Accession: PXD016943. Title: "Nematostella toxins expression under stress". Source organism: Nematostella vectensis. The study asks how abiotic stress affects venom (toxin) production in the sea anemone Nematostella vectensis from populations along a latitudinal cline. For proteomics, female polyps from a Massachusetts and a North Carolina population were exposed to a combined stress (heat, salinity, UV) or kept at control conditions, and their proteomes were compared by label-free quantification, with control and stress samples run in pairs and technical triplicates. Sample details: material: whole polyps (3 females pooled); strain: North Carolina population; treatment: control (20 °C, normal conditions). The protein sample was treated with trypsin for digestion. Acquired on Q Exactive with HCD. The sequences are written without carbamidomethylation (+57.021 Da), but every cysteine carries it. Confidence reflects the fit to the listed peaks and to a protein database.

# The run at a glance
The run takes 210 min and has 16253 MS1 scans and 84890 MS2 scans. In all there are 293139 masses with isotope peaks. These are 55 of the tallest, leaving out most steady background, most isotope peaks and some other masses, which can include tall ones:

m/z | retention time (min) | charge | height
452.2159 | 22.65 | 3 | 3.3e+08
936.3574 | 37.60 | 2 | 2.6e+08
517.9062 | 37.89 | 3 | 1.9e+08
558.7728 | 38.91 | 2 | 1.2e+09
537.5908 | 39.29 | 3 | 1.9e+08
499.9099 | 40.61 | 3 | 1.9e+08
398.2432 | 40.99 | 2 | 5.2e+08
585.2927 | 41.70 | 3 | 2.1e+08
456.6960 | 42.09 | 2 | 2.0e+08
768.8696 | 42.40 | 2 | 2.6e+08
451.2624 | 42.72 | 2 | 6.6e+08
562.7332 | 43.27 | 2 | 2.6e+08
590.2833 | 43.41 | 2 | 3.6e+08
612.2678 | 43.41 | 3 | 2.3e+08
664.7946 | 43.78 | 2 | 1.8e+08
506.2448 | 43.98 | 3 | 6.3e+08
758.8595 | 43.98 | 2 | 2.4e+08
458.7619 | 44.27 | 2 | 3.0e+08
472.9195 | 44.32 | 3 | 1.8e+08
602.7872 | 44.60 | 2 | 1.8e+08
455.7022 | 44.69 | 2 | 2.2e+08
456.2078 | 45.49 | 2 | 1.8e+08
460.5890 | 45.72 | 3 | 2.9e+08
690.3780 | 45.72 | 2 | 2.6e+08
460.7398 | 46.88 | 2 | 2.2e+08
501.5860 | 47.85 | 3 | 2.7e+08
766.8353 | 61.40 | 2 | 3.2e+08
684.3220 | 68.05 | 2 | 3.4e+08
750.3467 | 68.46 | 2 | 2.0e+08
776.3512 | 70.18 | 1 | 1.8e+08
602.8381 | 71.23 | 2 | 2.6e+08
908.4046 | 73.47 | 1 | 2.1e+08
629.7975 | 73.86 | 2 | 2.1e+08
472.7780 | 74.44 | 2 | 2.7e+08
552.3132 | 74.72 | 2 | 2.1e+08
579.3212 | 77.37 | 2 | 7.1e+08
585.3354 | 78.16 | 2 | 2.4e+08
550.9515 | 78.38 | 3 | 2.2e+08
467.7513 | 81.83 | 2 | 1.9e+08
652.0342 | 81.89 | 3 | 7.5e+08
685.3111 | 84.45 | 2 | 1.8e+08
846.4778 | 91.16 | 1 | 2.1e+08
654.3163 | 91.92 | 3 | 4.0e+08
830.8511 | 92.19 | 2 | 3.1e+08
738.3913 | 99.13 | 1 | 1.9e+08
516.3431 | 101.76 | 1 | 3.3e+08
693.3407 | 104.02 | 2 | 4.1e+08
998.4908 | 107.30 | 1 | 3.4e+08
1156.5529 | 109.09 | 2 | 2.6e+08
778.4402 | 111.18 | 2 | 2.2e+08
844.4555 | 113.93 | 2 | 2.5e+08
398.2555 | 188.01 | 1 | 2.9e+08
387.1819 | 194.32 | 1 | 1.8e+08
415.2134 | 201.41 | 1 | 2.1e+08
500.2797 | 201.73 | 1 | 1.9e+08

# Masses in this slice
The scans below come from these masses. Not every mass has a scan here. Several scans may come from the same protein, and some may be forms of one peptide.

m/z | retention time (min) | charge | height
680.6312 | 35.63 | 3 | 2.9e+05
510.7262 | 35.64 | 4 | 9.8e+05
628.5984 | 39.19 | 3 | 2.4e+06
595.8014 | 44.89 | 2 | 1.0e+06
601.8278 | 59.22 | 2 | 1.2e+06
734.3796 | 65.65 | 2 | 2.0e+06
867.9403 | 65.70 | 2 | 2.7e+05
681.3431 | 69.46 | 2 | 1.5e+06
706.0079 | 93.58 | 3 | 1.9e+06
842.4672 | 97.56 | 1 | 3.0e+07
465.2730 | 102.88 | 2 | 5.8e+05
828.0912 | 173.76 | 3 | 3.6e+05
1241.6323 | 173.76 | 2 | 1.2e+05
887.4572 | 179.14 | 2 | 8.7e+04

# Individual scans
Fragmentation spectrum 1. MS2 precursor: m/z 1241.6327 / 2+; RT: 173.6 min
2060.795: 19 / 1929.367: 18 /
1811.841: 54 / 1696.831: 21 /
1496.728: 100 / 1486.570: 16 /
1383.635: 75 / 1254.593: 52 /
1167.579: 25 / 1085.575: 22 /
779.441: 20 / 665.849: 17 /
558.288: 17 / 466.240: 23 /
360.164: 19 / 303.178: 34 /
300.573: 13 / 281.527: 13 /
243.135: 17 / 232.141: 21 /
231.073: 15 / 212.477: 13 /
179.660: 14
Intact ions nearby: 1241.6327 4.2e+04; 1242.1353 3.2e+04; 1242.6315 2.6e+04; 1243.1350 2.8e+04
Best hit: ALLEMLDSLIESGTDDSLLYAGR - firm
Annotation: 232.141 (y2); 303.178 (y3); 466.240 (y4); 779.441 (y7); 1167.579 (y11); 1254.593 (y12); 1383.635 (y13); 1496.728 (y14); 1696.831 (y16); 1811.841 (y17); 558.288 (b5); 243.135 (int. LE)

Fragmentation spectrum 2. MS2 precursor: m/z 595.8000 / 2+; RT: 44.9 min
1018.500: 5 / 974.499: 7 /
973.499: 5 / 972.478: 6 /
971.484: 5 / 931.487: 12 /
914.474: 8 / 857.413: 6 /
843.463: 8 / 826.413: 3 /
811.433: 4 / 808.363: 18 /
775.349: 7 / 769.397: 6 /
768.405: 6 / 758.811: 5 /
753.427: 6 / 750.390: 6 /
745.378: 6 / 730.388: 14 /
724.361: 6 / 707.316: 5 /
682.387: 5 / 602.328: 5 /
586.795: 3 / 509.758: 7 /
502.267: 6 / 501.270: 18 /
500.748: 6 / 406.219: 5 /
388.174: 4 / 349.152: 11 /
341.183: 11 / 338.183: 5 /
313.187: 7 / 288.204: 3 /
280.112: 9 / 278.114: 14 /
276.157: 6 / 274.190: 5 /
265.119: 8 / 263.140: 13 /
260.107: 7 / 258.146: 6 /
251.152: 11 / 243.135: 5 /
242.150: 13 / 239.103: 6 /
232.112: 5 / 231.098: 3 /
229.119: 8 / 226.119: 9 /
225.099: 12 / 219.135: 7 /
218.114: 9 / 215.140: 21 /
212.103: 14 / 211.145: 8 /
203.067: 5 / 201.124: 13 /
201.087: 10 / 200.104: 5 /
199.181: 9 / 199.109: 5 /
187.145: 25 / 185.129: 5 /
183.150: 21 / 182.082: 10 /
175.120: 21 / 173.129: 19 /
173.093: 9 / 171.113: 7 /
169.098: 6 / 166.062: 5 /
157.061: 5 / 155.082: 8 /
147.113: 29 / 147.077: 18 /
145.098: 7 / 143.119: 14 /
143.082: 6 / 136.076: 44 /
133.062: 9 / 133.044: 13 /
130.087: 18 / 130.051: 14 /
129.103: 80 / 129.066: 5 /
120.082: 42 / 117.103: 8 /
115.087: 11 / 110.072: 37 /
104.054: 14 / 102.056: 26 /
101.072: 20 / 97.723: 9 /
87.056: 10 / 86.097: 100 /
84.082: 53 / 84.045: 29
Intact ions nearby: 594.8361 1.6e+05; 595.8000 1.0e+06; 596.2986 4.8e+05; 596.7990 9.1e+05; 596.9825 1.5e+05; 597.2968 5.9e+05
Best hit: no reliable match

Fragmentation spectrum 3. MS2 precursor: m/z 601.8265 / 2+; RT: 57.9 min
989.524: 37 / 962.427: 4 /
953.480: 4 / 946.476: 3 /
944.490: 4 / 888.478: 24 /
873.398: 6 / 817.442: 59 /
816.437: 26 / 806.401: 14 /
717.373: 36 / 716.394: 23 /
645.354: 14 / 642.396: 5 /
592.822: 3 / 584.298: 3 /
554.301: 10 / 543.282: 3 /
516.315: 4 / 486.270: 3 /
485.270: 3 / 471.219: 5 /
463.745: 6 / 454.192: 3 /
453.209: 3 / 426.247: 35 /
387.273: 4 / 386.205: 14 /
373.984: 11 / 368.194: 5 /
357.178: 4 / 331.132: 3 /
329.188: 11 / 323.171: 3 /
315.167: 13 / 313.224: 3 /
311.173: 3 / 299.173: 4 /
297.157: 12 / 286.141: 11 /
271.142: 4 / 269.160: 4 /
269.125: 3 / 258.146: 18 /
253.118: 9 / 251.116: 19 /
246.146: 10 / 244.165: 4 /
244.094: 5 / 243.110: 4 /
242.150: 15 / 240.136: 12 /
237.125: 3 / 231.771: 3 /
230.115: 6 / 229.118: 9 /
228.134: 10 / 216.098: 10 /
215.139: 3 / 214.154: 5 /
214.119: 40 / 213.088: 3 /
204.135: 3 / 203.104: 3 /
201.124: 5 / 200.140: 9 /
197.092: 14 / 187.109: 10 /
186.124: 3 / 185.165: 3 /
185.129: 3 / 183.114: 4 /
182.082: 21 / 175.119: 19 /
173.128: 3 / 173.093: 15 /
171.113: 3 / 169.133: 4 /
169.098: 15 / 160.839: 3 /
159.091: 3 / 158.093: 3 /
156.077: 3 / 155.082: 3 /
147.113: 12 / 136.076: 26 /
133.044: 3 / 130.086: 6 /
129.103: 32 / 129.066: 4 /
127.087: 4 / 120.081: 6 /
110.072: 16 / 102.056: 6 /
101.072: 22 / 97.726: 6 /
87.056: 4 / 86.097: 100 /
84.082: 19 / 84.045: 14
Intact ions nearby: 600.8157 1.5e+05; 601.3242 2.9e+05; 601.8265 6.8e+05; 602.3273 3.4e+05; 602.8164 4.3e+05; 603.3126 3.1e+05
Best hit: VNTATAEELVR - firm
Annotation: 175.119 (y1); 387.273 (y3); 516.315 (y4); 645.354 (y5); 716.394 (y6); 817.442 (y7); 888.478 (y8); 989.524 (y9); 214.119 (b2); 315.167 (b3); 386.205 (b4); 158.093 (y1-NH3); 543.282 (y10-H2O 2+); 197.092 (b2-NH3); 297.157 (b3-H2O); 368.194 (b4-H2O); 186.124 (a2); 592.822 (prec-H2O 2+); 84.045 (imm E-H2O); 86.097 (imm L/I); 87.056 (imm N); 102.056 (imm E)

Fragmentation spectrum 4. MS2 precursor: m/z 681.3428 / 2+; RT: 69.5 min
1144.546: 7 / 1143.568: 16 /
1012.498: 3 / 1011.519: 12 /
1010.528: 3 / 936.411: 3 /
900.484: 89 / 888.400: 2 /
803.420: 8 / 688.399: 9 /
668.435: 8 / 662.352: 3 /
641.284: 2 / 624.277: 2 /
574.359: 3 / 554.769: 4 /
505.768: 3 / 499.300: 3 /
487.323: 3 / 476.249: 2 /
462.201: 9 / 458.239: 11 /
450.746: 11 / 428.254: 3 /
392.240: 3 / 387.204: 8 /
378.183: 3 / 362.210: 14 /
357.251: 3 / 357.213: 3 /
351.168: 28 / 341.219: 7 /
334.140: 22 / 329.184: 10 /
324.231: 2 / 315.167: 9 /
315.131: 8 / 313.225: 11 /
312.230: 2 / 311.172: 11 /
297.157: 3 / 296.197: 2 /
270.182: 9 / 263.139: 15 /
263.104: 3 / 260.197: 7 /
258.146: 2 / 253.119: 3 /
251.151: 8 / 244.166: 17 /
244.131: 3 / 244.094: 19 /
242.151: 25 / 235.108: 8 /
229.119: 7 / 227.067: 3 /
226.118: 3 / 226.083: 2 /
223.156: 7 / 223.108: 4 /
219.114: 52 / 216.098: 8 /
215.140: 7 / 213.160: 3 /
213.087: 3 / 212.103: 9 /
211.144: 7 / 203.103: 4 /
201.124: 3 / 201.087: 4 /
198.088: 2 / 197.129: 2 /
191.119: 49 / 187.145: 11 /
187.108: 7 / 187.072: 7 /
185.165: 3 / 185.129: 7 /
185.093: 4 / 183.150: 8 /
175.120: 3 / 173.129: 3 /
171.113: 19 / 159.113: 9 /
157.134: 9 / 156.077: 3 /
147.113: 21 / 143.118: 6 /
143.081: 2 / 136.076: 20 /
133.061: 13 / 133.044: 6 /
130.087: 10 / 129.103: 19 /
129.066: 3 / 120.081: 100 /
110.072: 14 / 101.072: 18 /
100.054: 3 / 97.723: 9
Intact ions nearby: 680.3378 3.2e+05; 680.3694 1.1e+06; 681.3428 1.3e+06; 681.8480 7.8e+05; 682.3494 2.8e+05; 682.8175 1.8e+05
Best hit: FADQPDNSNLLK - firm
Annotation: 147.113 (y1); 260.197 (y2); 487.323 (y4); 574.359 (y5); 688.399 (y6); 803.420 (y7); 900.484 (y8); 450.746 (y8 2+); 1143.568 (y10); 219.114 (b2); 334.140 (b3); 462.201 (b4); 129.103 (y1-H2O); 130.087 (y1-NH3); 1010.528 (y9-H2O); 1011.519 (y9-NH3); 505.768 (y9-H2O 2+); 191.119 (a2); 185.093 (int. PD-CO); 187.072 (int. AD); 213.087 (int. PD); 216.098 (int. DQ-CO); 226.118 (int. QP); 244.094 (int. DQ); 297.157 (int. SNL-H2O); 315.131 (int. ADQ); 315.167 (int. SNL); 341.219 (int. NLL); 428.254 (int. SNLL); 101.072 (imm Q); 120.081 (imm F)

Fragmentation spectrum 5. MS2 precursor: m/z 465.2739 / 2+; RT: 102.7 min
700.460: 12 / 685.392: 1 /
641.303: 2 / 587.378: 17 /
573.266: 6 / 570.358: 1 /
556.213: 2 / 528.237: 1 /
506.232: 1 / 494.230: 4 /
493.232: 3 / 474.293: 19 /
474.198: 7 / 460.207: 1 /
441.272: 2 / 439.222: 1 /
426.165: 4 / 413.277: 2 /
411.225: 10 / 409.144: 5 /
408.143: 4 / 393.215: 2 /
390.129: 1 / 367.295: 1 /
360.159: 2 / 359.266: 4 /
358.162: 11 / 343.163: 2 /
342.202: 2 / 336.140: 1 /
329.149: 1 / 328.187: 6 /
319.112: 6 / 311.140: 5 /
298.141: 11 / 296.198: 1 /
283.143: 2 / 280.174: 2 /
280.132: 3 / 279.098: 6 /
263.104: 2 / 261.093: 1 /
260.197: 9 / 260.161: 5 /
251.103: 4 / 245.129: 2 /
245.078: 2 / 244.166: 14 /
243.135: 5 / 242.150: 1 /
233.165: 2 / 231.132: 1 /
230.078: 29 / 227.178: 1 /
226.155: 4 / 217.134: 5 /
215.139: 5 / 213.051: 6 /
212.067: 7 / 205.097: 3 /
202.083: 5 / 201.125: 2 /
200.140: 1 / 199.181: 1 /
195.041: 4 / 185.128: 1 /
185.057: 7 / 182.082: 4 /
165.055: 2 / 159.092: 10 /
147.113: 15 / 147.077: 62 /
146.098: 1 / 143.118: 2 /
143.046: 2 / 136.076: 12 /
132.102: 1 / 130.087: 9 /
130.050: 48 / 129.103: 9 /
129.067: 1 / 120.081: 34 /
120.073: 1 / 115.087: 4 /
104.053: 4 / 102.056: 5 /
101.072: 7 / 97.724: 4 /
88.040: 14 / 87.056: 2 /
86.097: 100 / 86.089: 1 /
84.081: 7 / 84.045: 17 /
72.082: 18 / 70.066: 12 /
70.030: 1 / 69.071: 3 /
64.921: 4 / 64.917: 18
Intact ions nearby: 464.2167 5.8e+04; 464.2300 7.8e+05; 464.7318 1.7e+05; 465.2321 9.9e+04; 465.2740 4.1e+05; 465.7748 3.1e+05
Best hit: DNLLDVIK - firm
Annotation: 147.113 (y1); 260.197 (y2); 359.266 (y3); 474.293 (y4); 587.378 (y5); 700.460 (y6); 230.078 (b2); 343.163 (b3); 129.103 (y1-H2O); 130.087 (y1-NH3); 212.067 (b2-H2O); 213.051 (b2-NH3); 439.222 (b4-NH3); 88.040 (a1); 202.083 (a2); 328.187 (int. LDV); 342.202 (int. LLD); 441.272 (int. LLDV); 72.082 (imm V); 84.081 (imm K-NH3); 86.097 (imm L/I); 87.056 (imm N)

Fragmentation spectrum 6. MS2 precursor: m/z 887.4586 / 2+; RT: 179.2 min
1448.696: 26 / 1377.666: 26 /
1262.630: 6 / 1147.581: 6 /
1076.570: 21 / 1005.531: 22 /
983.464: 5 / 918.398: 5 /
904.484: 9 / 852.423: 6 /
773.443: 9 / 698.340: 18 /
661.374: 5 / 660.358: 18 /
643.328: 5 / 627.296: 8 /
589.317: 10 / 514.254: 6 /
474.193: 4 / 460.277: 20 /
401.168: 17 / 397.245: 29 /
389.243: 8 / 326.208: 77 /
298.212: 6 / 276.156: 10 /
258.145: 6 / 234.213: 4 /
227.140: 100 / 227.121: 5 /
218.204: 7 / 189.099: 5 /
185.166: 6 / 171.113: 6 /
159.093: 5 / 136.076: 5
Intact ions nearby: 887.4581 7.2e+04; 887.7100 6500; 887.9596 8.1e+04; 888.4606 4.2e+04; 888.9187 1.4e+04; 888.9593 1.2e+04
Best hit: [+42.0106]-AIVADDAATMLAEALEK - firm
Annotation: 276.156 (y2); 389.243 (y3); 460.277 (y4); 589.317 (y5); 660.358 (y6); 773.443 (y7); 904.484 (y8); 1005.531 (y9); 1076.570 (y10); 1262.630 (y12); 1377.666 (y13); 1448.696 (y14); 227.140 (b2); 326.208 (b3); 397.245 (b4); 627.296 (b6); 698.340 (b7); 258.145 (y2-H2O); 643.328 (y6-NH3); 298.212 (a3); 171.113 (int. VA); 401.168 (int. VADD)

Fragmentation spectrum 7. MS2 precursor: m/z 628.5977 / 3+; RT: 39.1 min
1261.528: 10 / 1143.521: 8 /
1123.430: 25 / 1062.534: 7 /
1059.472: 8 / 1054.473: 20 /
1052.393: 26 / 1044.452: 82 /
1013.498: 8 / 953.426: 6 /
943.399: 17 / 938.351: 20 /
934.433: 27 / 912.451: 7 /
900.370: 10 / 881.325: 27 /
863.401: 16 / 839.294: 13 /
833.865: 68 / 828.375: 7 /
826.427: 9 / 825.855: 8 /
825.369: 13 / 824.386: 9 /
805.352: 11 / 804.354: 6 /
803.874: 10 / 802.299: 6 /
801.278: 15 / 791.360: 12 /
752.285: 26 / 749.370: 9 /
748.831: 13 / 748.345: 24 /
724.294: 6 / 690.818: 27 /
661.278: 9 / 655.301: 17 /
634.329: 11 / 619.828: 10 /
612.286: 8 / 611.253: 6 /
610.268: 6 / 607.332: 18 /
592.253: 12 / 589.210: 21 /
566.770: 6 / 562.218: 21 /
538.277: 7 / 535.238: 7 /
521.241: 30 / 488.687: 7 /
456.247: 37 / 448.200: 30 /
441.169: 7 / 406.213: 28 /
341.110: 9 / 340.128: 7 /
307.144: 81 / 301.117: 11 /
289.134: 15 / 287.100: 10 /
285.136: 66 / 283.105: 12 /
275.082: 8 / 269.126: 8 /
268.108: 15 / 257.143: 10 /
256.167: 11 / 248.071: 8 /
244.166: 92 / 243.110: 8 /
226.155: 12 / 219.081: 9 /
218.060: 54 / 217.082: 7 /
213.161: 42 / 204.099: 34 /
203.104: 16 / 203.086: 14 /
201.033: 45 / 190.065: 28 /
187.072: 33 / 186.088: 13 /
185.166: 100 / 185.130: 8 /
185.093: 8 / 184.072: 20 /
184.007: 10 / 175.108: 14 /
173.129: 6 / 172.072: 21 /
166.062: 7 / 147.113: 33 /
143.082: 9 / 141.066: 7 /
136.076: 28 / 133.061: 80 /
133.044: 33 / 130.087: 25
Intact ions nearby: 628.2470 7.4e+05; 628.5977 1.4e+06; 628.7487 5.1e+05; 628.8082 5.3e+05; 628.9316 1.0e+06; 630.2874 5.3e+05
Best hit: GCGNDASCKADNIDVCK - firm
Annotation: 147.113 (y1); 307.144 (y2); 406.213 (y3); 521.241 (y4); 634.329 (y5); 863.401 (y7); 934.433 (y8); 1062.534 (y9); 655.301 (y11 2+); 690.818 (y12 2+); 805.352 (y14 2+); 833.865 (y15 2+); 218.060 (b2); 275.082 (b3); 130.087 (y1-NH3); 289.134 (y2-H2O); 190.065 (a2); 287.100 (int. GND); 301.117 (int. NDA); 133.044 (imm C(cam))

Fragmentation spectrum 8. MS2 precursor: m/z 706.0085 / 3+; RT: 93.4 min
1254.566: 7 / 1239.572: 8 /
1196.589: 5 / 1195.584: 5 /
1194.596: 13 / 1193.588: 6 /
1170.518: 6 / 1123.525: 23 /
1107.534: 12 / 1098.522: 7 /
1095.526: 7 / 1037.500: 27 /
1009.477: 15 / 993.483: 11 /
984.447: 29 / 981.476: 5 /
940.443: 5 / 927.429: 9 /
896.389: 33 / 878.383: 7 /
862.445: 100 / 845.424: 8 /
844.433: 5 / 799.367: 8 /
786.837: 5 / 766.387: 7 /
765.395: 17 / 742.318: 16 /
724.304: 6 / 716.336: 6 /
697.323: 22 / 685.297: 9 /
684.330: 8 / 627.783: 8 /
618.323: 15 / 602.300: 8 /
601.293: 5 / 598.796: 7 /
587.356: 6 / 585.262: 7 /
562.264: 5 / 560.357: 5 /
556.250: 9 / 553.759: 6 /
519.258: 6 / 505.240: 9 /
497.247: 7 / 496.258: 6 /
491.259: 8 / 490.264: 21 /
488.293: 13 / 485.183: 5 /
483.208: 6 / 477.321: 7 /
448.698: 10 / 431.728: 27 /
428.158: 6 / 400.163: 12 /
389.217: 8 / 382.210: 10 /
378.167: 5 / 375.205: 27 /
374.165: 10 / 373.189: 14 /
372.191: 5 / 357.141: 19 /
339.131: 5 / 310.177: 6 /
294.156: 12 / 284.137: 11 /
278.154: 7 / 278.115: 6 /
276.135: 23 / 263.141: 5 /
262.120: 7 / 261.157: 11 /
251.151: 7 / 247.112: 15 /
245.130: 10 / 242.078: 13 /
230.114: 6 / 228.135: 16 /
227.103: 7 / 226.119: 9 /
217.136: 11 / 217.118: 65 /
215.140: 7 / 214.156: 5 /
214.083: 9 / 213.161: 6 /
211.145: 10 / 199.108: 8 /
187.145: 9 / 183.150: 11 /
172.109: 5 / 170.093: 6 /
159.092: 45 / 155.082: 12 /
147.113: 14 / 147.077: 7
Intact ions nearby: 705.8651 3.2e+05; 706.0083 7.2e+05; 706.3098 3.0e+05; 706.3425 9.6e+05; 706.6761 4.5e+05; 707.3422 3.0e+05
Best hit: GVHFDEGPGLNMPFQTQNK - firm
Annotation: 147.113 (y1); 261.157 (y2); 389.217 (y3); 490.264 (y4); 618.323 (y5); 765.395 (y6); 862.445 (y7); 431.728 (y7 2+); 993.483 (y8); 497.247 (y8 2+); 1107.534 (y9); 294.156 (b3); 556.250 (b5); 685.297 (b6); 742.318 (b7); 896.389 (b9); 448.698 (b9 2+); 1009.477 (b10); 505.240 (b10 2+); 1123.525 (b11); 562.264 (b11 2+); 1254.566 (b12); 627.783 (b12 2+); 372.191 (y3-NH3); 601.293 (y5-NH3); 844.433 (y7-H2O); 845.424 (y7-NH3); 602.300 (y10-NH3 2+); 724.304 (b7-H2O); 878.383 (b9-H2O); 553.759 (b11-NH3 2+); 1095.526 (a11); 373.189 (int. PFQ); 382.210 (int. PGLN); 400.163 (int. HFD); 716.336 (int. PFQTQN)

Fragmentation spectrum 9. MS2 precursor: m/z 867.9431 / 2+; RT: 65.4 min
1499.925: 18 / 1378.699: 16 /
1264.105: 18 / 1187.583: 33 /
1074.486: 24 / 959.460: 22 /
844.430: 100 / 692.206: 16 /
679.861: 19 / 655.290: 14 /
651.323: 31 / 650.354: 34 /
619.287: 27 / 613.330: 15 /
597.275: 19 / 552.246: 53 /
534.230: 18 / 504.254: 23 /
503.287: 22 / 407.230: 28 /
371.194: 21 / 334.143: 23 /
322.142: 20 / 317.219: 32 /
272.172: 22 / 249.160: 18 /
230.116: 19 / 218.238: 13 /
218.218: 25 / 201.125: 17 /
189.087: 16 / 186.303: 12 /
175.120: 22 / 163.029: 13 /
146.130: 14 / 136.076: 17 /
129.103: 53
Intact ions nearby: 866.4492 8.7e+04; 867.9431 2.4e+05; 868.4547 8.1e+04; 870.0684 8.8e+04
Best hit: LTGYLLDDPKDNQSR - firm
Annotation: 175.120 (y1); 504.254 (y4); 619.287 (y5); 844.430 (y7); 959.460 (y8); 1074.486 (y9); 1187.583 (y10); 322.142 (int. TGY); 136.076 (imm Y)

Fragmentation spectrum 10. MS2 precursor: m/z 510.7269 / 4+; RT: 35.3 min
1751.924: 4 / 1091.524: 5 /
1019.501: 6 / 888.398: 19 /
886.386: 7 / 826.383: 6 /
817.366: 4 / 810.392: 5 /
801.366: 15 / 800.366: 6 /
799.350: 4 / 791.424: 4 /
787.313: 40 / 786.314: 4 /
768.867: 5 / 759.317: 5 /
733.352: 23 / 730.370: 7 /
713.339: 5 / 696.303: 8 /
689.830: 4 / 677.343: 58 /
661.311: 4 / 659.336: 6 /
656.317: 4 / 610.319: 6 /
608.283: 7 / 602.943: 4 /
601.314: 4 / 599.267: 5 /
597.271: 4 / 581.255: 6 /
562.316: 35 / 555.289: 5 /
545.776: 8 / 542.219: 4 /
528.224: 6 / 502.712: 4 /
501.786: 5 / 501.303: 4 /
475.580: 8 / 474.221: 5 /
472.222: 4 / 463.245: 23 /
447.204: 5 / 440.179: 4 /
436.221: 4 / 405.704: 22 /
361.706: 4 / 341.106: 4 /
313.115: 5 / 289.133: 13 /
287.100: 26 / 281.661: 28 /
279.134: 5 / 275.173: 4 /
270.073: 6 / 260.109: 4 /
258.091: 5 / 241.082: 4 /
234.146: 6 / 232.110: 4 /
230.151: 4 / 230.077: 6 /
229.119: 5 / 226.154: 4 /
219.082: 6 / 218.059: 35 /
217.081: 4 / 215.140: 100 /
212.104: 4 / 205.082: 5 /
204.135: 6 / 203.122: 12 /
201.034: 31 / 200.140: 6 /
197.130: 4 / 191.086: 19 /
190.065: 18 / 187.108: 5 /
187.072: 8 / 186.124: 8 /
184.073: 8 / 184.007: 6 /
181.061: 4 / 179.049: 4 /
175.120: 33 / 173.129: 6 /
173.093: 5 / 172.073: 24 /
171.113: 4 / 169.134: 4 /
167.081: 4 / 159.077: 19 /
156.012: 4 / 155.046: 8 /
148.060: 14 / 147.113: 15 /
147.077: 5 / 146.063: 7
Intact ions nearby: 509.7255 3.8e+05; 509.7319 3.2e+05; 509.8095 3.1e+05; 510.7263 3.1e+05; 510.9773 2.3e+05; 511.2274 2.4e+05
Relative to scan 7, this peptide measures about 156.11 Da heavier. Recurring here: that scan's b2. Shifted by that mass, divided by the ion's charge: that scan's y2 to 463.245 (y3 here), y3 to 562.316 (y4 here), y4 to 677.343 (y5 here), y7 to 1019.501 (y8 here), y11 2+ to 733.352 (y12 2+ here).
Best hit: GCGNDASCKADNIDVCKR - firm
Annotation: 175.120 (y1); 463.245 (y3); 562.316 (y4); 281.661 (y4 2+); 677.343 (y5); 1019.501 (y8); 545.776 (y9 2+); 689.830 (y11 2+); 733.352 (y12 2+); 768.867 (y13 2+); 826.383 (y14 2+); 608.283 (y16 3+); 218.059 (b2); 659.336 (y5-H2O); 601.314 (y10-NH3 2+); 817.366 (y14-H2O 2+); 190.065 (a2); 287.100 (int. GND); 447.204 (int. ASCK)

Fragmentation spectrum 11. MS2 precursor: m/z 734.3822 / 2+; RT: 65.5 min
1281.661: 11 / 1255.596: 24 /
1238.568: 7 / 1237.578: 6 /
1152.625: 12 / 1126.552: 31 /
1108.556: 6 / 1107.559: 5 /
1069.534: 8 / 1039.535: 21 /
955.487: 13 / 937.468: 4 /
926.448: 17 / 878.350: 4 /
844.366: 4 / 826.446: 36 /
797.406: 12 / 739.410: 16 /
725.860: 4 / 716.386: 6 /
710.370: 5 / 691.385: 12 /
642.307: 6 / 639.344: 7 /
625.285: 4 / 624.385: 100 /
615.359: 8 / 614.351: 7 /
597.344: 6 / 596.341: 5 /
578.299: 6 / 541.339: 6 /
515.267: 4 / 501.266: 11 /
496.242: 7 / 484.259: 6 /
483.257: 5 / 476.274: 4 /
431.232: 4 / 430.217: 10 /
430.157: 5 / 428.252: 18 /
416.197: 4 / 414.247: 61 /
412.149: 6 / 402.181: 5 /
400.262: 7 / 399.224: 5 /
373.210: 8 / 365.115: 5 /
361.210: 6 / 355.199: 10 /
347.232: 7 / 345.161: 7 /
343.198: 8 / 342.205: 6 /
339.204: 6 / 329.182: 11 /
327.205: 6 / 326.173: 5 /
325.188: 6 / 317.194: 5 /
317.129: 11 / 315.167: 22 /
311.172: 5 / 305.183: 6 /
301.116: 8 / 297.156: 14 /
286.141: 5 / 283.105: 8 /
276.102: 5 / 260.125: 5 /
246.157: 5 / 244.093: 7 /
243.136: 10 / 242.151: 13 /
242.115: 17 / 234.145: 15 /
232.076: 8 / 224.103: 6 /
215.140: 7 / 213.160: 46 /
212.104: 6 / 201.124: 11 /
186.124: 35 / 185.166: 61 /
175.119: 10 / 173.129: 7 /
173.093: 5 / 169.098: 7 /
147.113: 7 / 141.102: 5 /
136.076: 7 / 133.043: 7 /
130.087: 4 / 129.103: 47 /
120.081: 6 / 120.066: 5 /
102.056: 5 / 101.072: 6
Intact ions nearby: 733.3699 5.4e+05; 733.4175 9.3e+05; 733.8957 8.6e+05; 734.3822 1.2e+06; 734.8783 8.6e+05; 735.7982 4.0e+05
Best hit: VLEGNESDPLPAAR - firm
Annotation: 175.119 (y1); 246.157 (y2); 317.194 (y3); 414.247 (y4); 624.385 (y6); 739.410 (y7); 826.446 (y8); 955.487 (y9); 1069.534 (y10); 1126.552 (y11); 1255.596 (y12); 213.160 (b2); 342.205 (b3); 399.224 (b4); 642.307 (b6); 844.366 (b8); 937.468 (y9-H2O); 1237.578 (y12-H2O); 1238.568 (y12-NH3); 496.242 (b5-NH3); 625.285 (b6-NH3); 185.166 (a2); 725.860 (prec-NH3 2+); 141.102 (int. PA-CO); 169.098 (int. PA); 215.140 (int. LE-CO); 243.136 (int. LE); 244.093 (int. NE); 283.105 (int. EGN-H2O); 301.116 (int. EGN); 326.173 (int. DPL); 430.157 (int. EGNE); 102.056 (imm E)

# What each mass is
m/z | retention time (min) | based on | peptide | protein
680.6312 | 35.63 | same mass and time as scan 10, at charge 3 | GCGNDASCKADNIDVCKR | Uncharacterized protein (A7SH51)
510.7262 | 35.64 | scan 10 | GCGNDASCKADNIDVCKR | Uncharacterized protein (A7SH51)
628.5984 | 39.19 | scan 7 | GCGNDASCKADNIDVCK | Uncharacterized protein (A7SH51)
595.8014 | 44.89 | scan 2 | unlabelled | -
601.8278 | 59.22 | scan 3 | VNTATAEELVR | UDP-glucuronosyltransferase (A7RQW7)
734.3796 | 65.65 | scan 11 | VLEGNESDPLPAAR | 6-phosphogluconolactonase (A7RMK1)
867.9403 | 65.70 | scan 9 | LTGYLLDDPKDNQSR | Polyadenylate-binding protein-interacting protein 1 (A7RXB2)
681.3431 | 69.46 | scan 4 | FADQPDNSNLLK | UDP-glucuronosyltransferase (A7RQW7)
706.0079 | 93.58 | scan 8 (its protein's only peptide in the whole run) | GVHFDEGPGLNMPFQTQNK | Cytochrome c oxidase subunit 7C, mitochondrial (A7RPT2) (rests on one peptide)
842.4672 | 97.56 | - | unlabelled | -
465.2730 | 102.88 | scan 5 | DNLLDVIK | 6-phosphogluconolactonase (A7RMK1)
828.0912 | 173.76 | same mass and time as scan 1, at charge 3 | ALLEMLDSLIESGTDDSLLYAGR | Polyadenylate-binding protein-interacting protein 1 (A7RXB2)
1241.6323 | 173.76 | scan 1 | ALLEMLDSLIESGTDDSLLYAGR | Polyadenylate-binding protein-interacting protein 1 (A7RXB2)
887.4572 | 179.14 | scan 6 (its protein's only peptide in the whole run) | [+42.0106]-AIVADDAATMLAEALEK | Liprin-beta-1/2 coiled-coil domain-containing protein (A7RFP7) (rests on one peptide)

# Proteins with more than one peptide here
- Scans 1 and 9: 2 peptides of Polyadenylate-binding protein-interacting protein 1 (NEMVEDRAFT_v1g241323, A7RXB2). These scans cover residues 239-261 and 265-279 of its 438 residues.
- Scans 3 and 4: 2 peptides of UDP-glucuronosyltransferase (NEMVEDRAFT_v1g90373, A7RQW7). These scans cover residues 261-272 and 282-292 of its 392 residues.
- Scans 5 and 11: 2 peptides of 6-phosphogluconolactonase (NEMVEDRAFT_v1g160554, A7RMK1). These scans cover residues 90-97 and 209-222 of its 247 residues.
- Scans 7 and 10: 2 peptides of Uncharacterized protein (NEMVEDRAFT_v1g212210, A7SH51). These scans cover residues 54-71 of its 110 residues.